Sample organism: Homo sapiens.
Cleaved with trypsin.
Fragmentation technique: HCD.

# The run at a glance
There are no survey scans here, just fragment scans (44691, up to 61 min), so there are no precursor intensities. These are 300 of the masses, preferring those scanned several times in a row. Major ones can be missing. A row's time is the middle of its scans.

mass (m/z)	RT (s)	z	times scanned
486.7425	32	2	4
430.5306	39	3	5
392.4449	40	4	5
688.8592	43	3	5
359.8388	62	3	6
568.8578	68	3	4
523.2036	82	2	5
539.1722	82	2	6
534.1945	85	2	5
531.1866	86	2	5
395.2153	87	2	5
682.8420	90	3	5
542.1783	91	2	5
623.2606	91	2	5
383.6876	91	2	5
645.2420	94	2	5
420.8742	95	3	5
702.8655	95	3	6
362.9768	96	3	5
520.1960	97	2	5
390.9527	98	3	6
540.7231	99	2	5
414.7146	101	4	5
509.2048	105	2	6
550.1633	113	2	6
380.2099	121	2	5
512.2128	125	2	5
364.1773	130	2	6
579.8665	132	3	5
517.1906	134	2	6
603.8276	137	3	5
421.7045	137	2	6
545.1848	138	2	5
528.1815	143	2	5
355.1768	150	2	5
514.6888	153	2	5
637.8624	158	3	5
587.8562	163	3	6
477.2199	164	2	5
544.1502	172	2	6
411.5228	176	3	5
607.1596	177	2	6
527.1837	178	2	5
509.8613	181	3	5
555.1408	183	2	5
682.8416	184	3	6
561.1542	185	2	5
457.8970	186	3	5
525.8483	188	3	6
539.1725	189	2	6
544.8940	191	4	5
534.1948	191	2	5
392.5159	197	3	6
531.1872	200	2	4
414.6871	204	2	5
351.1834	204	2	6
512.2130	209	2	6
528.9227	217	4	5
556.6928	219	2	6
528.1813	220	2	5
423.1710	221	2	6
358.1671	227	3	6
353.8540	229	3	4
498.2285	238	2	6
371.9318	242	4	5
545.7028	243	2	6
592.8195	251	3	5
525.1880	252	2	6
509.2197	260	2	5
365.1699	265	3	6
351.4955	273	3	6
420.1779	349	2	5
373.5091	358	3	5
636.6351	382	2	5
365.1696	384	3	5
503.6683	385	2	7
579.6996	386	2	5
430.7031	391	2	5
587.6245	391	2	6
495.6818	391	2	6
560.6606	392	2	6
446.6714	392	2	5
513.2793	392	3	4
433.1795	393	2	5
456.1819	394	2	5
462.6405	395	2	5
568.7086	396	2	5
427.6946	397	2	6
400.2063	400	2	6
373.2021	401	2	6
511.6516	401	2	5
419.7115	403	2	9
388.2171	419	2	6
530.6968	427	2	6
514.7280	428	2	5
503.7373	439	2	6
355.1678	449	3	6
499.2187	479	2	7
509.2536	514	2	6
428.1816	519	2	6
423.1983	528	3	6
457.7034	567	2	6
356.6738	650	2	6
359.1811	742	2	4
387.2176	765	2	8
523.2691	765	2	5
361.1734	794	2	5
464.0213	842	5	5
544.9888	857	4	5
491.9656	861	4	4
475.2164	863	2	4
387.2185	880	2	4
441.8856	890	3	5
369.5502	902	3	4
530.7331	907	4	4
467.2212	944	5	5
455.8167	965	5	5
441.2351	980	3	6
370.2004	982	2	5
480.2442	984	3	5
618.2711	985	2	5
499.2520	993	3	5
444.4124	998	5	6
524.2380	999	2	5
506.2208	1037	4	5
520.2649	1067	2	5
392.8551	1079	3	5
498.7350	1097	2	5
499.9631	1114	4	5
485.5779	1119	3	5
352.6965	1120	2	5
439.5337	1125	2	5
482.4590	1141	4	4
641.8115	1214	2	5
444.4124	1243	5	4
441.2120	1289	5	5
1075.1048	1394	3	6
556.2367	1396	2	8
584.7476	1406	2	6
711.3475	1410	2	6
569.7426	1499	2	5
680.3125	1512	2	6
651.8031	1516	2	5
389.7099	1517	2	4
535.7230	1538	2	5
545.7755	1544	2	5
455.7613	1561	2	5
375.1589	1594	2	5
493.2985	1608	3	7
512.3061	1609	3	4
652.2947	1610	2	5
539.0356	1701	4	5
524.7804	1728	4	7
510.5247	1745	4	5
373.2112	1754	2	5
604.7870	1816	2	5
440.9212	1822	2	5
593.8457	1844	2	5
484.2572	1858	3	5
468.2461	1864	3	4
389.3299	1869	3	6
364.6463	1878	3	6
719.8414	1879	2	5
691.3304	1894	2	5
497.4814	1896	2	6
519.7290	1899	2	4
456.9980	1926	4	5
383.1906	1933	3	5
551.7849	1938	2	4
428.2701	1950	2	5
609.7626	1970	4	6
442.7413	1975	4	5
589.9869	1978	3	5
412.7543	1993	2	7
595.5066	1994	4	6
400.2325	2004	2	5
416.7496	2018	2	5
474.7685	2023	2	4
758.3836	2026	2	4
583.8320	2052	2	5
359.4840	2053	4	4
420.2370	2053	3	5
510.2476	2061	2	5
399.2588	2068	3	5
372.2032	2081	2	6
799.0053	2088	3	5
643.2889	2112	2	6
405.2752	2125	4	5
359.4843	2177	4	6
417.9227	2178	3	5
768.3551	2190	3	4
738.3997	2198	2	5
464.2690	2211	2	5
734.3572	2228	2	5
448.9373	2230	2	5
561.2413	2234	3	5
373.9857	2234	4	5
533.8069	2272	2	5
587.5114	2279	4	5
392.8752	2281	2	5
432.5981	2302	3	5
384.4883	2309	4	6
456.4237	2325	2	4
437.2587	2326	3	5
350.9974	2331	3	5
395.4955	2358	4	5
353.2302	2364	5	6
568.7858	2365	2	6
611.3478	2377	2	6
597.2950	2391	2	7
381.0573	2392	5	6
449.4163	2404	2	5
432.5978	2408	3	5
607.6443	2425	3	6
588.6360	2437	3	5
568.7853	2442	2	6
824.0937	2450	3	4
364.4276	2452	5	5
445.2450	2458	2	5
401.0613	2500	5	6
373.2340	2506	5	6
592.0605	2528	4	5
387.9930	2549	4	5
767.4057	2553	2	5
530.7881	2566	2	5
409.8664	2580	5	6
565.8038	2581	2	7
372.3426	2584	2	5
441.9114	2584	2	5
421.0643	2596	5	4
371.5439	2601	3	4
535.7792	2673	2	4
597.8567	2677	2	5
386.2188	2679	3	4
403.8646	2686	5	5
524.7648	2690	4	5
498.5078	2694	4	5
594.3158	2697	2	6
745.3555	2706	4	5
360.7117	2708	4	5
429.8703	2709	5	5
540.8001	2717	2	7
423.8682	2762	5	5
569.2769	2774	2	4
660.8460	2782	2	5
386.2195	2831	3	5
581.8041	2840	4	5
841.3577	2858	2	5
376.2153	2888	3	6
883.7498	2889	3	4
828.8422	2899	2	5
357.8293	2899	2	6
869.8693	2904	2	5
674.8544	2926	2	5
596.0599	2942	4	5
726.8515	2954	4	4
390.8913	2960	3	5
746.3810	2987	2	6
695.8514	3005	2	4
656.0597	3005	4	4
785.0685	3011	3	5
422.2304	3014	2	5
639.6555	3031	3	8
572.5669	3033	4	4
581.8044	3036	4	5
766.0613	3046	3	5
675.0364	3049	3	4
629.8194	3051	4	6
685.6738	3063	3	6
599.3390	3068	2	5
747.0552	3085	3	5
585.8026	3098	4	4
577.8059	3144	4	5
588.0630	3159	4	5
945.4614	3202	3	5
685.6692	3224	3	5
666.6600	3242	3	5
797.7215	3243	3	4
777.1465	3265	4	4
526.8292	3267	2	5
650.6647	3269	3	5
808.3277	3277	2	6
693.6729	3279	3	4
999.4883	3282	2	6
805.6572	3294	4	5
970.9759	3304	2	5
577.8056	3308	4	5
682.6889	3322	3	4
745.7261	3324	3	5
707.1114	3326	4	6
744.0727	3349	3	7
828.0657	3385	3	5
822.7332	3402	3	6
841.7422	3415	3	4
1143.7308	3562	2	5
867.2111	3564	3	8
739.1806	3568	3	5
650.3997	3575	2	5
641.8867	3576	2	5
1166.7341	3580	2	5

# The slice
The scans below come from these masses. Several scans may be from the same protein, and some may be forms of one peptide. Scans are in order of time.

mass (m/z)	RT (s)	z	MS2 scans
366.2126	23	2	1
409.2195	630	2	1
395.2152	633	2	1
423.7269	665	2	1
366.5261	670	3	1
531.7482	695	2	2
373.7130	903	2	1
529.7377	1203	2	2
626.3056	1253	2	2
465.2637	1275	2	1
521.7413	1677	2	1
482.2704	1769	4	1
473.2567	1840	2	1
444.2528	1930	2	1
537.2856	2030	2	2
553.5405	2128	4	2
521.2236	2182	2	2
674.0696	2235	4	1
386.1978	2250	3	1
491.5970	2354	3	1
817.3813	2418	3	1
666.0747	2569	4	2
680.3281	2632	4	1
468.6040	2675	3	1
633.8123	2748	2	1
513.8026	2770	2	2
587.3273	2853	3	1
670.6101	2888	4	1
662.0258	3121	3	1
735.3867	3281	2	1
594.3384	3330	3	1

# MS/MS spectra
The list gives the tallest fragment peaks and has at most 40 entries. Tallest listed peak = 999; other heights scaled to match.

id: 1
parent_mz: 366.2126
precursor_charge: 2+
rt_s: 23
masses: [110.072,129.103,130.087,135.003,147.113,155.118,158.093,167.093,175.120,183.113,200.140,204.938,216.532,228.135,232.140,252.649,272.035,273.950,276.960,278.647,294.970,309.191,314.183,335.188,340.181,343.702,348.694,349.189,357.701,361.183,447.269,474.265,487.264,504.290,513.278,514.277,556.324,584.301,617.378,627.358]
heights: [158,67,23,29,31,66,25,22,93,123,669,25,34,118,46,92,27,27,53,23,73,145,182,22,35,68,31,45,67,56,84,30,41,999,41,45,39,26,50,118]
Potential peptides:
1) NLGGSKR (prob. 0.95)
From: Keratin, type II cytoskeletal 5 (KRT5, P13647) (or a close relative), a common contaminant
Matched peaks: y_1-NH3 158.093 | y_1 175.120 | a_2 200.140 | b_2 228.135 | y_5(2+) 252.649 | y_6(2+) 309.191 | p-NH3(2+) 357.701 | y_4 447.269 | y_5-NH3 487.264 | y_5 504.290 | y_6 617.378

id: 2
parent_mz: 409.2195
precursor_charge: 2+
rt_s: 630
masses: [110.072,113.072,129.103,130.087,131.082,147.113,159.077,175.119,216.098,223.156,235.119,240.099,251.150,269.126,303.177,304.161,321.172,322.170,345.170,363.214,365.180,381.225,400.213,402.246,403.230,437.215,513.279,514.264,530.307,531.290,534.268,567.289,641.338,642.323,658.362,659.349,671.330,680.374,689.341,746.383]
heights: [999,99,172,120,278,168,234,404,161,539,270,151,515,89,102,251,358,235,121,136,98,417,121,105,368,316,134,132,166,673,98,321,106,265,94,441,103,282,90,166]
Potential peptides:
1) HLGEPHK (prob. 0.99)
From: Insulin-induced gene 2 protein (INSIG2, Q9Y5U4) (or a close relative)
Matched peaks: imm. H 110.072 | y_1-H2O 129.103 | y_1-NH3 130.087 | y_1 147.113 | a_2 223.156 | internal PH 235.119 | b_2 251.150 | y_3-H2O 363.214 | y_3 381.225 | p-H2O(2+) 400.213 | b_4 437.215 | b_5 534.268 | y_5 567.289 | b_6 671.330 | y_6 680.374
Probable second peptide in the scan: ASQQVQR/2 at m/z 408.72, with b_2 159.077 | y_1 175.119 | y_2 303.177 | y_3 402.246 | b_5 514.264 | y_4 530.307 | b_6 642.323 | y_5 658.362

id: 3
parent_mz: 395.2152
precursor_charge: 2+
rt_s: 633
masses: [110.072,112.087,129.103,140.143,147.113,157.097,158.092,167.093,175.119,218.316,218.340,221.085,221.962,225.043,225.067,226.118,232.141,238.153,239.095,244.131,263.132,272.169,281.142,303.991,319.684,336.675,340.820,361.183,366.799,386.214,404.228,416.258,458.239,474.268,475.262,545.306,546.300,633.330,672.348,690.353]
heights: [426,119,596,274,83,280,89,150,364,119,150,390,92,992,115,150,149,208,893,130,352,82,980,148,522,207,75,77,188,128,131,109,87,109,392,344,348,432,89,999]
Potential peptides:
1) VGSAAQTR (prob. 0.99)
From: ATP synthase F(1) complex subunit alpha, mitochondrial (ATP5F1A, P25705)
Matched peaks: imm. R-NH3 112.087 | a_2 129.103 | b_2 157.097 | y_1-NH3 158.092 | y_1 175.119 | b_3-H2O 226.118 | b_3 244.131 | y_7-H2O(2+) 336.675 | y_3-H2O 386.214 | y_3 404.228 | y_4-NH3 458.239 | y_4 475.262 | y_5 546.300 | y_6 633.330 | y_7-H2O 672.348 | y_7 690.353

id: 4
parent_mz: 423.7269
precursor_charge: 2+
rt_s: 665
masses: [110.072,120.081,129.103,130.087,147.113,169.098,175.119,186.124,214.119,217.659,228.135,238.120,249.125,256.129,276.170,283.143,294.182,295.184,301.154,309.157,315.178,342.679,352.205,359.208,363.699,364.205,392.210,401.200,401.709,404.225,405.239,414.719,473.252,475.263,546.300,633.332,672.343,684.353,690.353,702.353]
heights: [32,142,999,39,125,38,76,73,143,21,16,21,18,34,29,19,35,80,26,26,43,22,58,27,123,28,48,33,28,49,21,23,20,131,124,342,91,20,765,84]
Relative to scan 3, the neutral mass is about 57.02 Da heavier. Shared peaks include that scan's y_1, y_3, y_4, y_5, y_6 and y_7. Moved by the same mass: scan 3's b_2 to 214.119, b_3 to 301.154.
Potential peptides:
1) [Carbamidomethyl]-VGSAAQTR (prob. 0.80)
2) anything else (prob. 0.20)
From: ATP synthase F(1) complex subunit alpha, mitochondrial (ATP5F1A, P25705), if the peptide is right
Matched peaks: a_1 129.103 | y_1 175.119 | a_2 186.124 | b_2 214.119 | y_2 276.170 | b_3-H2O 283.143 | b_3 301.154 | y_3 404.225 | p-H2O(2+) 414.719 | y_4 475.263 | y_5 546.300 | y_6 633.332 | y_7 690.353

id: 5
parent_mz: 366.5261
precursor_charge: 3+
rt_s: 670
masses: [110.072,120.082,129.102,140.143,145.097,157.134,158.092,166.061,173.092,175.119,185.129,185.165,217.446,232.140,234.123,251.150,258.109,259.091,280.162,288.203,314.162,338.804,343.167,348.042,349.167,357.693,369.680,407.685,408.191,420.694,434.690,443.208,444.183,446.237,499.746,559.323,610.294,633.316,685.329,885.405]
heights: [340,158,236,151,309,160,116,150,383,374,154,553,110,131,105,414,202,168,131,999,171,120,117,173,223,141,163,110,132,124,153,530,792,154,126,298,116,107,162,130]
Potential peptides:
1) VIAEKSH[Carbamidomethyl]QE (prob. 0.50)
2) VIAEK[Carbamidomethyl]SHQE (prob. 0.25)
3) anything else (prob. 0.25)
Too few site-determining ions to place the modification firmly.
From: Insulin-induced gene 2 protein (INSIG2, Q9Y5U4), if the peptide is right
Matched peaks for the first candidate: imm. H 110.072 | a_2 185.165 | y_2-H2O 258.109 | y_2-NH3 259.091 | y_5(2+) 343.167 | y_6(2+) 407.685 | y_7-NH3(2+) 434.690 | y_7(2+) 443.208 | y_8(2+) 499.746 | y_5 685.329 | y_7 885.405

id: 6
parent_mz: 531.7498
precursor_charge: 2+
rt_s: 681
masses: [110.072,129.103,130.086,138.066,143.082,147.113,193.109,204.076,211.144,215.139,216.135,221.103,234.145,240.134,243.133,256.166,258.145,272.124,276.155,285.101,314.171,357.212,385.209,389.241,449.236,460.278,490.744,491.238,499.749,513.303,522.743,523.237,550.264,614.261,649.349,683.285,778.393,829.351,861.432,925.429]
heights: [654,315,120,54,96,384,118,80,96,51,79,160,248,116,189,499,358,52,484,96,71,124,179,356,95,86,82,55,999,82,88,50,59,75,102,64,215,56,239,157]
Potential peptides:
1) HM[Oxidation]ESLSQSK (prob. 0.99)
From: Enhancer of mRNA-decapping protein 3 (EDC3, Q96F86)
Matched peaks: imm. H 110.072 | y_1-H2O 129.103 | y_1-NH3 130.086 | y_1 147.113 | y_2-H2O 216.135 | b_2-CH4SO 221.103 | y_2 234.145 | b_2 285.101 | y_4 449.236 | p-CH4SO(2+) 499.749 | p-H2O(2+) 522.743 | p-NH3(2+) 523.237 | b_5-CH4SO 550.264 | b_5 614.261 | y_6 649.349 | b_6-H2O 683.285 | y_7 778.393 | b_7 829.351 | y_8-CH4SO 861.432 | y_8 925.429

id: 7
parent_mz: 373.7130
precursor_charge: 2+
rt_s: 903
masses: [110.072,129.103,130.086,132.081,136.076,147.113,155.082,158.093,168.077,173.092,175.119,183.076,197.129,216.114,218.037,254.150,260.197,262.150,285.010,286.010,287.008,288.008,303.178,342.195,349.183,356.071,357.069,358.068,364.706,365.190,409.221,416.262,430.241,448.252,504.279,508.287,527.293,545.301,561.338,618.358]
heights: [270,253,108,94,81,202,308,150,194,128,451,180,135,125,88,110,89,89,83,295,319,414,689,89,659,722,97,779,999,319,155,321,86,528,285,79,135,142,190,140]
Potential peptides:
1) QGLVSSR (prob. 0.99)
From: Nicotinamide/nicotinic acid mononucleotide adenylyltransferase 2 (NMNAT2, Q9BZQ4)
Matched peaks: a_2 158.093 | b_2-H2O 168.077 | y_1 175.119 | y_4-NH3(2+) 216.114 | y_2 262.150 | y_3 349.183 | p-H2O(2+) 364.706 | y_4-H2O 430.241 | y_4 448.252 | y_5 561.338 | y_6 618.358

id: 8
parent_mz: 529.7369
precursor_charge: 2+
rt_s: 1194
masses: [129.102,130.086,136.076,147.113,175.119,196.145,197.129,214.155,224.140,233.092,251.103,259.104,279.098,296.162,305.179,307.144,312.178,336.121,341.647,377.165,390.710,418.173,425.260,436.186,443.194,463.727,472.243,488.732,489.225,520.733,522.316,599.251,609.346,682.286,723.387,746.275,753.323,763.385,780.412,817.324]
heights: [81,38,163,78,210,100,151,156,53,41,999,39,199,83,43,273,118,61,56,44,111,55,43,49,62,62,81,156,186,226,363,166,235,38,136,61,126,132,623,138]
Potential peptides:
1) QLAM[Oxidation]YEC[Carbamidomethyl]K (prob. 0.99)
From: Insulin-induced gene 2 protein (INSIG2, Q9Y5U4)
Matched peaks: y_1-H2O 129.102 | y_1-NH3 130.086 | imm. Y 136.076 | y_1 147.113 | a_2 214.155 | b_2-H2O 224.140 | b_3-NH3 296.162 | y_2 307.144 | y_3-H2O 418.173 | y_3 436.186 | b_4-NH3 443.194 | p-H2O(2+) 520.733 | y_4 599.251 | y_5-CH4SO 682.286 | y_6-CH4SO 753.323 | y_6 817.324

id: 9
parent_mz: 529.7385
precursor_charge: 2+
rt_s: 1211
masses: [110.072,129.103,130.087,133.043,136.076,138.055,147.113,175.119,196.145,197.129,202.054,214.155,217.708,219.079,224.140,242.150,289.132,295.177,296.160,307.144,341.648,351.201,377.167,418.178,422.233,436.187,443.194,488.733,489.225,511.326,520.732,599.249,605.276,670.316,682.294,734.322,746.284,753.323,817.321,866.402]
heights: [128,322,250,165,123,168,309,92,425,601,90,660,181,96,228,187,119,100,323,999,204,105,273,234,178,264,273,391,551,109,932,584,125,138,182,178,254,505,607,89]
Same precursor as scan 8 and at about the same time. The peaks in common include that scan's y_1, y_2, y_3, y_4 and y_6.
Potential peptides:
1) QLAM[Oxidation]YEC[Carbamidomethyl]K (prob. 0.99)
From: Insulin-induced gene 2 protein (INSIG2, Q9Y5U4)
Matched peaks: y_1-H2O 129.103 | y_1-NH3 130.087 | imm. C(cam) 133.043 | imm. Y 136.076 | y_1 147.113 | a_2 214.155 | internal AM[Oxidation] 219.079 | b_2-H2O 224.140 | b_2 242.150 | y_2-H2O 289.132 | b_3-H2O 295.177 | b_3-NH3 296.160 | y_2 307.144 | y_3-H2O 418.178 | y_3 436.187 | b_4-NH3 443.194 | p-H2O(2+) 520.732 | y_4 599.249 | b_5-H2O 605.276 | b_6-H2O 734.322 | y_5 746.284 | y_6-CH4SO 753.323 | y_6 817.321

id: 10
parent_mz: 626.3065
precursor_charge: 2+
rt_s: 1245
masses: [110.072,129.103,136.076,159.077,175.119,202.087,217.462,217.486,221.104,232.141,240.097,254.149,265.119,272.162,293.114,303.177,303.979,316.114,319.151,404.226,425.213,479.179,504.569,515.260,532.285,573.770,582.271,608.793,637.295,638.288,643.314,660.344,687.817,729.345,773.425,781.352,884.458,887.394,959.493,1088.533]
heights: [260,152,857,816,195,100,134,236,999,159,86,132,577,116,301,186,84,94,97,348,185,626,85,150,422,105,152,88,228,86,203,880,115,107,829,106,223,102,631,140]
Potential peptides:
1) YEE[Carbamidomethyl]LQQTAGR (prob. 0.90)
From: Keratin, type II cytoskeletal 5 (KRT5, P13647) (or a close relative), a common contaminant
Matched peaks: imm. Y 136.076 | y_1 175.119 | y_2 232.141 | a_2 265.119 | b_2 293.114 | y_3 303.177 | internal EE[Carbamidomethyl] 316.114 | y_4 404.226 | b_3 479.179 | y_5-NH3 515.260 | y_5 532.285 | y_6-NH3 643.314 | y_6 660.344 | y_7 773.425 | y_8 959.493 | y_9 1088.533

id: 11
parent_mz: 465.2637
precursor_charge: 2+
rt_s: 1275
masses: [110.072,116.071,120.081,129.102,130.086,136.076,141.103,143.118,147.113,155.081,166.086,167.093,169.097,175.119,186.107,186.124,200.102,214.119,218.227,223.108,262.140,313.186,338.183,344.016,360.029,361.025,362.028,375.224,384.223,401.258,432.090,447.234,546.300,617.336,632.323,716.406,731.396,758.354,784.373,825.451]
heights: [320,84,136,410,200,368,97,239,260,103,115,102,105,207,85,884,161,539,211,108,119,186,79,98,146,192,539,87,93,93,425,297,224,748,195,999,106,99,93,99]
Potential peptides:
1) NVVAVGTGGR (prob. 0.98)
From: Cytoplasmic 60S subunit biogenesis factor ZNF622 (ZNF622, Q969S3)
Matched peaks: y_1 175.119 | a_2 186.124 | b_2 214.119 | b_3 313.186 | b_4 384.223 | y_5 447.234 | y_6 546.300 | y_7 617.336 | y_8 716.406

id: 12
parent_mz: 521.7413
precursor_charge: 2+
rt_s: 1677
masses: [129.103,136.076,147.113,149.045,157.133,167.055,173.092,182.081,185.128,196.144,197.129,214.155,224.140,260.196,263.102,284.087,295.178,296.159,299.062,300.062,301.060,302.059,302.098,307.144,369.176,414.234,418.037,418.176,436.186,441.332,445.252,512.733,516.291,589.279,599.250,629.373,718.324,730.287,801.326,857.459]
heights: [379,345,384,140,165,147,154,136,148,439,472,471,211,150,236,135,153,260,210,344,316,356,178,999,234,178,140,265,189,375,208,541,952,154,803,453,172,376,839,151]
Compared with scan 8, this peptide measures about 15.99 Da lighter. Shared peaks include that scan's y_1, y_2, y_3 and y_4. Moved by the same mass: that scan's y_6 to 801.326.
Potential peptides:
1) QLAMYEC[Carbamidomethyl]K (prob. 0.99)
From: Insulin-induced gene 2 protein (INSIG2, Q9Y5U4)
Matched peaks: y_1-H2O 129.103 | imm. Y 136.076 | y_1 147.113 | internal LA-CO 157.133 | internal LA 185.128 | a_2 214.155 | b_2-H2O 224.140 | b_3-H2O 295.178 | b_3-NH3 296.159 | y_2 307.144 | y_3-H2O 418.176 | y_3 436.186 | p-H2O(2+) 512.733 | b_5-H2O 589.279 | y_4 599.250 | b_6-H2O 718.324 | y_5 730.287 | y_6 801.326

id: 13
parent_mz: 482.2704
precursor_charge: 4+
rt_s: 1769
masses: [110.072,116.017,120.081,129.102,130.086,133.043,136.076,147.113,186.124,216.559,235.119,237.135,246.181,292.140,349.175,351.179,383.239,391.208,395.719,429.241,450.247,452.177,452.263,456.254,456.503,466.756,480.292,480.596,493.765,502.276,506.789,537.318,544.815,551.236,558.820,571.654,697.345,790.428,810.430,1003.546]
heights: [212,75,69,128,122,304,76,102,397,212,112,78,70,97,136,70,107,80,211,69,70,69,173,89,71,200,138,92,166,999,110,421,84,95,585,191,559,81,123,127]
Potential peptides:
1) NVHQRPTVALLC[Carbamidomethyl]GPHVK (prob. 0.99)
From: Enhancer of mRNA-decapping protein 3 (EDC3, Q96F86)
Matched peaks: imm. H 110.072 | y_1-H2O 129.102 | y_1-NH3 130.086 | imm. C(cam) 133.043 | y_1 147.113 | a_2 186.124 | internal PH 235.119 | internal VH 237.135 | y_2 246.181 | internal GPH 292.140 | y_6(2+) 349.175 | b_3 351.179 | y_3 383.239 | internal GPHV 391.208 | b_8(2+) 466.756 | y_4 480.292 | b_9-NH3(2+) 493.765 | b_9(2+) 502.276 | y_5 537.318 | b_10(2+) 558.820 | y_15(3+) 571.654 | y_6 697.345 | y_7 810.430 | b_9 1003.546

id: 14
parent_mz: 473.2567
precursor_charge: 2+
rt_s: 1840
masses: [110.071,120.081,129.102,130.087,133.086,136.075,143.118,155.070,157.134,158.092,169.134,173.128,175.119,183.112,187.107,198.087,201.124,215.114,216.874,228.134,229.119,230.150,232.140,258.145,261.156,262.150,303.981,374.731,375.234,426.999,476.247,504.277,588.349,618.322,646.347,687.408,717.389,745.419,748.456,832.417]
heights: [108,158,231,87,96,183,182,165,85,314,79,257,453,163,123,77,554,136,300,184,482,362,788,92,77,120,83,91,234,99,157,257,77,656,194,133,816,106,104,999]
Potential peptides:
1) IDVNEISR (prob. 0.99)
From: AarF domain-containing protein kinase 1 (ADCK1, Q86TW2)
Matched peaks: y_1-NH3 158.092 | y_1 175.119 | a_2 201.124 | b_2 229.119 | y_2 262.150 | y_3 375.234 | y_4 504.277 | y_5 618.322 | y_6 717.389 | y_7 832.417

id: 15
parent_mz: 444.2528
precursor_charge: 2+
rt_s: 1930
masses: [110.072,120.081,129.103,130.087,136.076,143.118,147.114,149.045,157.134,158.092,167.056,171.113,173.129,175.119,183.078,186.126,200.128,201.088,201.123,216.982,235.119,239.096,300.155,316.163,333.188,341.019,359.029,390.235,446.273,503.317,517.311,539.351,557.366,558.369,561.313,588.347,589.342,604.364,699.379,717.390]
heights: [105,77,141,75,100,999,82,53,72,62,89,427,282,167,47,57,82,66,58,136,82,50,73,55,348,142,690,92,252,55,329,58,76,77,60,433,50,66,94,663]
Potential peptides:
1) GIEAALGTR (prob. 0.99)
From: AarF domain-containing protein kinase 1 (ADCK1, Q86TW2)
Matched peaks: a_2 143.118 | y_1-NH3 158.092 | b_2 171.113 | y_1 175.119 | internal EA-H2O 183.078 | internal EA 201.088 | b_3 300.155 | y_3-NH3 316.163 | y_3 333.188 | y_4 446.273 | y_5 517.311 | y_6 588.347 | y_7-H2O 699.379 | y_7 717.390

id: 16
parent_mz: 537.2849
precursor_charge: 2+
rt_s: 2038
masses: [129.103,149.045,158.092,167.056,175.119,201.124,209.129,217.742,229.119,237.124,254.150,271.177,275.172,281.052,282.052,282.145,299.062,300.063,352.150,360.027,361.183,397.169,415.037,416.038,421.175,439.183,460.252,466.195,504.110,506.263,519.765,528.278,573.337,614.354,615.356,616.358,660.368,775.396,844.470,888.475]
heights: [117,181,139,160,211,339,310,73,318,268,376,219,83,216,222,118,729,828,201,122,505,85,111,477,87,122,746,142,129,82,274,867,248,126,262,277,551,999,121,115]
Potential peptides:
1) [Carbamidomethyl]-QLDSIVGER (prob. 0.75)
2) anything else (prob. 0.25)
From: Keratin, type II cytoskeletal 5 (KRT5, P13647) (or a close relative), a common contaminant, if the peptide is right
Matched peaks: a_1 158.092 | y_1 175.119 | internal SI 201.124 | internal LD 229.119 | a_2 271.177 | b_2-NH3 282.145 | y_3 361.183 | b_3-NH3 397.169 | y_4 460.252 | p-H2O(2+) 528.278 | y_5 573.337 | y_6 660.368 | y_7 775.396 | y_8 888.475

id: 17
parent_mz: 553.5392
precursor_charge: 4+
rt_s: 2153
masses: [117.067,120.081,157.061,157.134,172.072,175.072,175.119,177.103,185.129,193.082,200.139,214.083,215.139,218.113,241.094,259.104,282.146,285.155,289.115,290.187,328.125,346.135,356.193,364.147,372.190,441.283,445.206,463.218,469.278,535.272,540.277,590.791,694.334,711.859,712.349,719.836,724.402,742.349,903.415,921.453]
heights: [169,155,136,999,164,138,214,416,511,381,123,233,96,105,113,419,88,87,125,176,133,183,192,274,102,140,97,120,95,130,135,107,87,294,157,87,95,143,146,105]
Potential peptides: unassigned

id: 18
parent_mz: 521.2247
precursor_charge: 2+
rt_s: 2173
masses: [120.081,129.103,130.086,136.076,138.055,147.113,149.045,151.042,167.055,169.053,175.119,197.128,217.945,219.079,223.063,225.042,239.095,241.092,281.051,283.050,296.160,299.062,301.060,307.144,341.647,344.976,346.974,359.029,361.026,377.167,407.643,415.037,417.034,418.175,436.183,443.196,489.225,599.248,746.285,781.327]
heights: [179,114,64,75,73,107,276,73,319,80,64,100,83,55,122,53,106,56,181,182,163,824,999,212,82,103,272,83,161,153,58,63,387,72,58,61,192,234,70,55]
Compared with scan 8, this peptide measures about 17.02 Da lighter. Recurring here: that scan's y_1, y_2, y_3 and y_4.
Potential peptides:
1) [Gln->pyro-Glu]-QLAM[Oxidation]YEC[Carbamidomethyl]K (prob. 0.99)
From: Insulin-induced gene 2 protein (INSIG2, Q9Y5U4)
Matched peaks: y_1-H2O 129.103 | y_1-NH3 130.086 | imm. Y 136.076 | y_1 147.113 | a_2 197.128 | b_3 296.160 | y_2 307.144 | y_3-H2O 418.175 | y_3 436.183 | b_4 443.196 | p-CH4SO(2+) 489.225 | y_4 599.248 | y_5 746.285

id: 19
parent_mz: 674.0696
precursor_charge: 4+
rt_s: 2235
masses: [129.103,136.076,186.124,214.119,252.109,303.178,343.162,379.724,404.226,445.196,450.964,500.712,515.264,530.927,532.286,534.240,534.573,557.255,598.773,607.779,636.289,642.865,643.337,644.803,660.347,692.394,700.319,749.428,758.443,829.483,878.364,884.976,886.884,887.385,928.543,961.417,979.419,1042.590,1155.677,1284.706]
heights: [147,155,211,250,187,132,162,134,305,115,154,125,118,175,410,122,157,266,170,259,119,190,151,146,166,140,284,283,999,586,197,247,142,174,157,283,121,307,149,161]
Potential peptides:
1) SRTEAESW[Dioxidation]YQTKYEELQQTAGR (prob. 0.35)
2) anything else (prob. 0.65)
From: Keratin, type II cytoskeletal 5 (KRT5, P13647) (or a close relative), a common contaminant, if the peptide is right
Matched peaks: imm. Y 136.076 | y_3 303.178 | y_4 404.226 | y_5-NH3 515.264 | y_5 532.286 | y_6 660.347 | b_14-H2O(2+) 887.385 | b_8-H2O 961.417 | b_8 979.419

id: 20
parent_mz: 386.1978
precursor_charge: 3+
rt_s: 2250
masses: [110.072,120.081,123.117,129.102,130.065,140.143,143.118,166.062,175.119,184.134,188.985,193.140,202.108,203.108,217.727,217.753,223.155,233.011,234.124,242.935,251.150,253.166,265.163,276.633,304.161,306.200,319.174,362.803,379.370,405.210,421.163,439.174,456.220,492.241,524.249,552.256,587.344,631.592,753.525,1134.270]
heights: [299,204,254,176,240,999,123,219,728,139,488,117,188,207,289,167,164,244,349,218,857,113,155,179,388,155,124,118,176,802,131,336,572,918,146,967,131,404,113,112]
Potential peptides:
1) IHWDLSTER (prob. 0.99)
From: AarF domain-containing protein kinase 1 (ADCK1, Q86TW2)
Matched peaks: imm. H 110.072 | y_1 175.119 | y_3(2+) 203.108 | a_2 223.155 | b_2 251.150 | b_4(2+) 276.633 | y_2 304.161 | y_3 405.210 | internal HWD 439.174 | y_4 492.241 | b_4 552.256

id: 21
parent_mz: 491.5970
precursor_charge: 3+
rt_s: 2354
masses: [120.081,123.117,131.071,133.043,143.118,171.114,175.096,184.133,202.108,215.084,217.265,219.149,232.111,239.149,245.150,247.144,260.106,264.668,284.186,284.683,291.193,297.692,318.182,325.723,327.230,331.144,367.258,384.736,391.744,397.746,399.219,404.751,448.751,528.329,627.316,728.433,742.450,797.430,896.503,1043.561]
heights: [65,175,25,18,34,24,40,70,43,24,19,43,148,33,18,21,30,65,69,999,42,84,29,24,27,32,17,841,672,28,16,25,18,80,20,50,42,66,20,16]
Potential peptides:
1) C[Carbamidomethyl]VAVFVGINHASAK (prob. 0.90)
From: Insulin-induced gene 2 protein (INSIG2, Q9Y5U4)
Matched peaks: imm. F 120.081 | a_1 133.043 | a_2 232.111 | b_2 260.106 | b_3 331.144 | y_8(2+) 399.219 | y_9(2+) 448.751 | y_6 627.316 | y_8 797.430 | y_9 896.503 | y_10 1043.561

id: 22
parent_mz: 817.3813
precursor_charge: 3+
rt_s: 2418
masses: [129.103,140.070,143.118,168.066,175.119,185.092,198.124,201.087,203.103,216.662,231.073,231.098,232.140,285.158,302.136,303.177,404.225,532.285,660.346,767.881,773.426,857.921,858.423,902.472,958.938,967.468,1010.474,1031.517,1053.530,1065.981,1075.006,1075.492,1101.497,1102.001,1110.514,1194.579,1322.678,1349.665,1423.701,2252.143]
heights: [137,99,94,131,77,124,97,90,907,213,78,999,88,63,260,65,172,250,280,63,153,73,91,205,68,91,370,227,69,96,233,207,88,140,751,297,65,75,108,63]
Compared with scan 10, the neutral mass is about 1198.52 Da heavier. Shared peaks include scan 10's y_1, y_2, y_3, y_4, y_5, y_6 and y_7.
Potential peptides:
1) TEAESW[Dioxidation]YQTKYEELQQTAGR (prob. 0.85)
2) anything else (prob. 0.15)
From: Keratin, type II cytoskeletal 5 (KRT5, P13647) (or a close relative), a common contaminant
Matched peaks: y_1 175.119 | internal EA 201.087 | a_2 203.103 | b_2 231.098 | y_2 232.140 | b_3 302.136 | y_3 303.177 | y_4 404.225 | y_5 532.285 | y_6 660.346 | y_13-NH3(2+) 767.881 | y_7 773.426 | y_14(2+) 857.921 | y_14(2+) 13C 858.423 | y_8 902.472 | y_16(2+) 1010.474 | y_9 1031.517 | y_17(2+) 1075.006 | b_18-NH3(2+) 1101.497 | y_18-NH3(2+) 1102.001 | y_18(2+) 1110.514 | y_10 1194.579 | y_11 1322.678 | y_12 1423.701

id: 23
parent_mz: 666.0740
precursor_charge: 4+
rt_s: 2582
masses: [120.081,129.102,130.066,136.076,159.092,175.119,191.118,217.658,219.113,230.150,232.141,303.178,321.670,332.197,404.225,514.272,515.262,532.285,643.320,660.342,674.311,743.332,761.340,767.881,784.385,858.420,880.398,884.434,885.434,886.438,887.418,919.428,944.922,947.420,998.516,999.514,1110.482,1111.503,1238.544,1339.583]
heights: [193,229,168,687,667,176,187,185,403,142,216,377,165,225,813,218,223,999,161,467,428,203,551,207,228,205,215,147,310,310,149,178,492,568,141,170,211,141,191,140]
Relative to scan 10, this peptide measures about 1409.67 Da heavier. Recurring here: scan 10's y_1, y_2, y_3, y_4, y_5 and y_6.
Potential peptides:
1) SRTEAESWYQTKYEELQQTAGR (prob. 0.99)
From: Keratin, type II cytoskeletal 5 (KRT5, P13647) (or a close relative), a common contaminant
Matched peaks: imm. Y 136.076 | imm. W 159.092 | y_1 175.119 | internal TK 230.150 | y_2 232.141 | y_3 303.178 | y_6-H2O(2+) 321.670 | y_4 404.225 | y_5-H2O 514.272 | y_5-NH3 515.262 | y_5 532.285 | y_6-NH3 643.320 | y_6 660.342 | b_6 674.311 | b_7-H2O 743.332 | b_7 761.340 | y_13-NH3(2+) 767.881 | b_14(2+) 880.398 | y_8-NH3 885.434 | y_8-NH3 13C 886.438 | a_8 919.428 | b_15(2+) 944.922 | b_8 947.420 | b_9 1110.482 | b_10 1238.544 | b_11 1339.583

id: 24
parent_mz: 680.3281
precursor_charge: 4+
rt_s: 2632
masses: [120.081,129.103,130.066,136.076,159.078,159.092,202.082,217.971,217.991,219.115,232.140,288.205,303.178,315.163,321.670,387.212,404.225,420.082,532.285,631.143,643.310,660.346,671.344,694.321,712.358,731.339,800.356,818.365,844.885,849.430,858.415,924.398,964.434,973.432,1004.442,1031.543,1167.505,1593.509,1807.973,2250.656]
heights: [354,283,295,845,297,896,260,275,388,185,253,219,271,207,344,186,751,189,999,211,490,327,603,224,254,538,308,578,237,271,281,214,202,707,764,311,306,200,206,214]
Potential peptides:
1) [Carbamidomethyl]-SRTEAESWYQTKYEELQQTAGR (prob. 0.30)
2) SRTEAE[Carbamidomethyl]SWYQTKYEELQQTAGR (prob. 0.20)
3) SRTE[Carbamidomethyl]AESWYQTKYEELQQTAGR (prob. 0.20)
4) anything else (prob. 0.30)
Too few site-determining ions to place the modification firmly.
From: Keratin, type II cytoskeletal 5 (KRT5, P13647) (or a close relative), a common contaminant, if the peptide is right
Matched peaks for the first candidate: imm. Y 136.076 | imm. W 159.092 | y_2 232.140 | y_3 303.178 | y_6-H2O(2+) 321.670 | y_7(2+) 387.212 | y_4 404.225 | y_5 532.285 | y_6-NH3 643.310 | y_6 660.346 | y_12(2+) 712.358 | b_6 731.339 | b_7-H2O 800.356 | b_7 818.365 | b_15-H2O(2+) 964.434 | b_15(2+) 973.432 | b_8 1004.442 | b_9 1167.505

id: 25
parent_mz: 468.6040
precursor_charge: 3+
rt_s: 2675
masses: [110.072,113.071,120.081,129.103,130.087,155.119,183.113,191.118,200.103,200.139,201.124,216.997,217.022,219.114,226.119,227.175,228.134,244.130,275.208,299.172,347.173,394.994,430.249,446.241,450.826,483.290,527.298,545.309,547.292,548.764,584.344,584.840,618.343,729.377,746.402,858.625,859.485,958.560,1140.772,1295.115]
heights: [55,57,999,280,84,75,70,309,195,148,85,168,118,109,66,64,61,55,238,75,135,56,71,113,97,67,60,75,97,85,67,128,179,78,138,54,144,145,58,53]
Potential peptides:
1) FAQVVLQDLDKK (prob. 0.99)
From: Heat shock 70 kDa protein 14 (HSPA14, Q0VDF9)
Matched peaks: imm. F 120.081 | y_1-H2O 129.103 | y_1-NH3 130.087 | a_2 191.118 | internal AQ 200.103 | internal QV-CO 200.139 | b_2 219.114 | internal QV 228.134 | internal DK 244.130 | y_2 275.208 | internal AQV 299.172 | b_3 347.173 | y_7(2+) 430.249 | b_4 446.241 | b_5-H2O 527.298 | b_5 545.309 | y_10-H2O(2+) 584.344 | y_10-NH3(2+) 584.840 | y_5 618.343 | y_6-NH3 729.377 | y_6 746.402 | y_7 859.485 | y_8 958.560

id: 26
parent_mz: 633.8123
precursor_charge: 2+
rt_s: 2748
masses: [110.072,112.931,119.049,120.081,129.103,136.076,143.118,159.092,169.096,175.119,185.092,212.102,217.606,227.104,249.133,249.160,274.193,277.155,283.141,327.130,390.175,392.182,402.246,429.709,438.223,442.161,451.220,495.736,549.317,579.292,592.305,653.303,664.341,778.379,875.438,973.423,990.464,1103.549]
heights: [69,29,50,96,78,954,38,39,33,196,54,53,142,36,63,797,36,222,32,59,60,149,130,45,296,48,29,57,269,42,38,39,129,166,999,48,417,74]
Potential peptides:
1) YLDPNDFGAVR (prob. 0.99)
From: AarF domain-containing protein kinase 1 (ADCK1, Q86TW2)
Matched peaks: imm. F 120.081 | imm. Y 136.076 | y_1 175.119 | internal PN 212.102 | a_2 249.160 | b_2 277.155 | internal DPN 327.130 | b_3 392.182 | y_4 402.246 | y_8-NH3(2+) 429.709 | y_8(2+) 438.223 | internal DPND 442.161 | y_9(2+) 495.736 | y_5 549.317 | y_6 664.341 | y_7 778.379 | y_8 875.438 | y_9 990.464 | y_10 1103.549

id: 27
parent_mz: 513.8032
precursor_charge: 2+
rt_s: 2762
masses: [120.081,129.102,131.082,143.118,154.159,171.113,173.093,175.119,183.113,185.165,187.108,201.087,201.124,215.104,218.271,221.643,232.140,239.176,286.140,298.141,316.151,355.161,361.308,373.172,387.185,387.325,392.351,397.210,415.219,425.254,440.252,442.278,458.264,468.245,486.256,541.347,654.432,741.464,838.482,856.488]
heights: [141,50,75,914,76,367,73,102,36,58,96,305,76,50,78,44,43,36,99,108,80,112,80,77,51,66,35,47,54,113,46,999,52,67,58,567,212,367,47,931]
Potential peptides:
1) AVDSLVPIGR (prob. 0.99)
From: ATP synthase F(1) complex subunit alpha, mitochondrial (ATP5F1A, P25705)
Matched peaks: a_2 143.118 | b_2 171.113 | y_1 175.119 | internal SL-H2O 183.113 | internal VD-CO 187.108 | internal SL 201.124 | internal VD 215.104 | y_2 232.140 | b_3 286.140 | internal DSL-H2O 298.141 | internal DSL 316.151 | b_4-H2O 355.161 | b_4 373.172 | internal VDSL 415.219 | y_4-NH3 425.254 | y_4 442.278 | a_5 458.264 | b_5-H2O 468.245 | b_5 486.256 | y_5 541.347 | y_6 654.432 | y_7 741.464 | y_8-H2O 838.482 | y_8 856.488

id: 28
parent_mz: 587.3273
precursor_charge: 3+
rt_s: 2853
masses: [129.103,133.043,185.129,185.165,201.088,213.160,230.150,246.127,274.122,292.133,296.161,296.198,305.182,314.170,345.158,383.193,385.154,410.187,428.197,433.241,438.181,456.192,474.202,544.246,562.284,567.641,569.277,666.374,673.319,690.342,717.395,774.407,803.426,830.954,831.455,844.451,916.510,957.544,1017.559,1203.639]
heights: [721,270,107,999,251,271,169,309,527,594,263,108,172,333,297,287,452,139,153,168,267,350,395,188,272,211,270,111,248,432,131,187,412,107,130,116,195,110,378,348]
Potential peptides:
1) VLDTKWTLLQEQGTK (prob. 0.99)
From: Keratin, type II cytoskeletal 5 (KRT5, P13647) (or a close relative), a common contaminant
Matched peaks: y_1-H2O 129.103 | a_2 185.165 | b_2 213.160 | y_2-H2O 230.150 | y_3 305.182 | y_4 433.241 | y_5 562.284 | y_11(2+) 666.374 | y_6-NH3 673.319 | y_6 690.342 | y_13(2+) 774.407 | y_7 803.426 | y_14(2+) 830.954 | y_14(2+) 13C 831.455 | b_7 844.451 | y_8 916.510 | b_8 957.544 | y_9 1017.559 | y_10 1203.639

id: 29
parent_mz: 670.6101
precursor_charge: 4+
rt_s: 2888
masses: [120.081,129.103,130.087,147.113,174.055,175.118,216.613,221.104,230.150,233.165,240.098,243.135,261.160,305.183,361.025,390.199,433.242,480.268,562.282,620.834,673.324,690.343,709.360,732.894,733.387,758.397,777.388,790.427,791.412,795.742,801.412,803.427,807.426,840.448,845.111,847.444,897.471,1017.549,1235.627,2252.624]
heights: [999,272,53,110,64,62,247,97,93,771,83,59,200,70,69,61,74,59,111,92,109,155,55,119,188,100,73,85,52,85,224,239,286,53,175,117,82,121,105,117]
Compared with scan 28, this peptide measures about 919.45 Da heavier. Recurring here: scan 28's y_3, y_4, y_5, y_6, y_7 and y_9.
Potential peptides:
1) FLEQQNKVLDTKW[Dioxidation]TLLQEQGTK (prob. 0.85)
2) anything else (prob. 0.15)
From: Keratin, type II cytoskeletal 5 (KRT5, P13647) (or a close relative), a common contaminant
Matched peaks: imm. F 120.081 | y_1-H2O 129.103 | y_1-NH3 130.087 | y_1 147.113 | y_2-H2O 230.150 | a_2 233.165 | internal LE 243.135 | b_2 261.160 | y_3 305.183 | b_3 390.199 | y_4 433.242 | y_5 562.282 | y_6-NH3 673.324 | y_6 690.343 | y_12(2+) 732.894 | y_7 803.427 | b_21(3+) 845.111 | y_9 1017.549 | y_10 1235.627

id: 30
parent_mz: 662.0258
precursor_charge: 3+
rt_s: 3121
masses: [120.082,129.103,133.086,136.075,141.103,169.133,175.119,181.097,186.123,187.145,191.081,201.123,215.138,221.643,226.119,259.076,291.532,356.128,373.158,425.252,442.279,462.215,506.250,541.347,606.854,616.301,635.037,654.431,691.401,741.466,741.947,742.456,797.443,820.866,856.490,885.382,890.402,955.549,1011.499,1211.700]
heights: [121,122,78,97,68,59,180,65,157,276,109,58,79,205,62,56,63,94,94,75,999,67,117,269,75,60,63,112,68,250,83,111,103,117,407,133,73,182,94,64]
Relative to scan 27, this peptide measures about 957.46 Da heavier. Shared peaks include that scan's y_1, y_4, y_5, y_6, y_7 and y_8.
Potential peptides:
1) EPM[Oxidation]QTGIK[Carbamidomethyl]AVDSLVPIGR (prob. 0.70)
2) anything else (prob. 0.30)
From: ATP synthase F(1) complex subunit alpha, mitochondrial (ATP5F1A, P25705), if the peptide is right
Matched peaks: y_1 175.119 | internal SL 201.123 | y_4(2+) 221.643 | b_3-H2O 356.128 | internal PM[Oxidation]Q 373.158 | y_4-NH3 425.252 | y_4 442.279 | b_9-H2O(2+) 506.250 | y_5 541.347 | y_6 654.431 | y_7 741.466 | y_14(2+) 741.947 | y_15-NH3(2+) 797.443 | y_8 856.490 | y_9 955.549 | b_9-H2O 1011.499 | y_11 1211.700

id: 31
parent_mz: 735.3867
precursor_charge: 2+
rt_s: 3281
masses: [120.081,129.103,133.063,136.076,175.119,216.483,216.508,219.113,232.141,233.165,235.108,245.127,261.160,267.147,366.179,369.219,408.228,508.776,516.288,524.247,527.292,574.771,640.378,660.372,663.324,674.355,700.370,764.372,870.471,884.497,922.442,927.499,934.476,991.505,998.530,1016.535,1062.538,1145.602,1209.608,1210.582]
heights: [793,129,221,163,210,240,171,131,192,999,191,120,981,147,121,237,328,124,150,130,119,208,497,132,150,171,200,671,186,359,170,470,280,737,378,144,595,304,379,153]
Potential peptides:
1) IFFAGGITM[Oxidation]GNIGR (prob. 0.99)
From: Insulin-induced gene 2 protein (INSIG2, Q9Y5U4)
Matched peaks: imm. F 120.081 | y_1 175.119 | internal FA 219.113 | y_2 232.141 | a_2 233.165 | b_2 261.160 | internal FFA 366.179 | b_3 408.228 | y_5 516.288 | y_6 663.324 | y_7-CH4SO 700.370 | y_7 764.372 | y_10-CH4SO 927.499 | y_9 934.476 | y_10 991.505 | y_11 1062.538 | y_12-CH4SO 1145.602 | y_12 1209.608

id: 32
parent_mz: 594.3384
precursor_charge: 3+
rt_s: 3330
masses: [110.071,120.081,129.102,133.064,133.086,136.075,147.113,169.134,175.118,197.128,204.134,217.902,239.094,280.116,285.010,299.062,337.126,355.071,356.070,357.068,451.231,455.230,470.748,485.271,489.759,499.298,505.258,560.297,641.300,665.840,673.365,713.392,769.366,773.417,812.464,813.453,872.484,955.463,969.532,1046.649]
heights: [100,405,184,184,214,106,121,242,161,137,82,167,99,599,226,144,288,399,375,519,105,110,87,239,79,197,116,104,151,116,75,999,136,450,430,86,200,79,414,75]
Potential peptides:
1) RTGAIVDVPVGEELLGR (prob. 0.90)
From: ATP synthase F(1) complex subunit alpha, mitochondrial (ATP5F1A, P25705)
Matched peaks: y_1 175.118 | y_9(2+) 485.271 | b_5 499.298 | b_7 713.392 | y_7 773.417 | b_8 812.464 | y_8 872.484 | y_9 969.532

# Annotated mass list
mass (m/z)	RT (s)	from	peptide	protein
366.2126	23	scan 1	NLGGSKR	KRT5 (or a close relative), a contaminant
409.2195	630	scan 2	HLGEPHK	INSIG2 (or a close relative)
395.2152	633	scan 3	VGSAAQTR	ATP5F1A
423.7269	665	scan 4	[Carbamidomethyl]-VGSAAQTR (uncertain)	ATP5F1A, if the peptide is right
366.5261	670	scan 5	VIAEKSH[Carbamidomethyl]QE (only a guess)	INSIG2, if the peptide is right
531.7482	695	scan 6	HM[Oxidation]ESLSQSK	EDC3
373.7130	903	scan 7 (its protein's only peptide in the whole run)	QGLVSSR	NMNAT2 (rests on one peptide)
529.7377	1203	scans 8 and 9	QLAM[Oxidation]YEC[Carbamidomethyl]K	INSIG2
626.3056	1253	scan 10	YEE[Carbamidomethyl]LQQTAGR	KRT5 (or a close relative), a contaminant
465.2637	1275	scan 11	NVVAVGTGGR	ZNF622
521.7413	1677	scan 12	QLAMYEC[Carbamidomethyl]K	INSIG2
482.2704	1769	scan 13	NVHQRPTVALLC[Carbamidomethyl]GPHVK	EDC3
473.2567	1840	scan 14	IDVNEISR	ADCK1
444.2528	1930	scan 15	GIEAALGTR	ADCK1
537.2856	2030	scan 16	[Carbamidomethyl]-QLDSIVGER (uncertain)	KRT5 (or a close relative), a contaminant, if the peptide is right
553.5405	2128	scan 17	unassigned	-
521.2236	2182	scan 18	[Gln->pyro-Glu]-QLAM[Oxidation]YEC[Carbamidomethyl]K	INSIG2
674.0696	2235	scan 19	SRTEAESW[Dioxidation]YQTKYEELQQTAGR (only a guess)	KRT5 (or a close relative), a contaminant, if the peptide is right
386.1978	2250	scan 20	IHWDLSTER	ADCK1
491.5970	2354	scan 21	C[Carbamidomethyl]VAVFVGINHASAK	INSIG2
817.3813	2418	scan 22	TEAESW[Dioxidation]YQTKYEELQQTAGR	KRT5 (or a close relative), a contaminant
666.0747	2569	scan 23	SRTEAESWYQTKYEELQQTAGR	KRT5 (or a close relative), a contaminant
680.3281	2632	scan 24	[Carbamidomethyl]-SRTEAESWYQTKYEELQQTAGR (only a guess)	KRT5 (or a close relative), a contaminant, if the peptide is right
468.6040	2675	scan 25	FAQVVLQDLDKK	HSPA14
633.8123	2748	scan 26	YLDPNDFGAVR	ADCK1
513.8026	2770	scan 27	AVDSLVPIGR	ATP5F1A
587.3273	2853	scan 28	VLDTKWTLLQEQGTK	KRT5 (or a close relative), a contaminant
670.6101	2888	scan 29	FLEQQNKVLDTKW[Dioxidation]TLLQEQGTK	KRT5 (or a close relative), a contaminant
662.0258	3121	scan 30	EPM[Oxidation]QTGIK[Carbamidomethyl]AVDSLVPIGR (uncertain)	ATP5F1A, if the peptide is right
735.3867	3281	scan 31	IFFAGGITM[Oxidation]GNIGR	INSIG2
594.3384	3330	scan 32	RTGAIVDVPVGEELLGR	ATP5F1A

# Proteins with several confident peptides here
- Scans 1, 10, 22, 23, 28 and 29: 6 peptides of Keratin, type II cytoskeletal 5 (KRT5, P13647), a common contaminant. These scans cover residues 67-73, 188-209 and 353-374 of its 590 residues. 2 of the peptides could also come from a close relative. Scans 16, 19 and 24 may belong here too.
- Scans 2, 8, 9, 12, 18, 21 and 31: 4 peptides of Insulin-induced gene 2 protein (INSIG2, Q9Y5U4). These scans cover residues 94-100, 111-124 and 195-216 of its 225 residues. 1 of the peptides could also come from a close relative. Scan 5 may belong here too.
- Scans 3, 27 and 32: 3 peptides of ATP synthase F(1) complex subunit alpha, mitochondrial (ATP5F1A, P25705). These scans cover residues 133-149, 195-204 and 417-424 of its 553 residues. Scans 4 and 30 may belong here too.
- Scans 6 and 13: 2 peptides of Enhancer of mRNA-decapping protein 3 (EDC3, Q96F86). These scans cover residues 145-153 and 330-346 of its 508 residues.
- Scans 14, 15, 20 and 26: 4 peptides of AarF domain-containing protein kinase 1 (ADCK1, Q86TW2). These scans cover residues 28-38, 258-266, 289-296 and 447-455 of its 530 residues.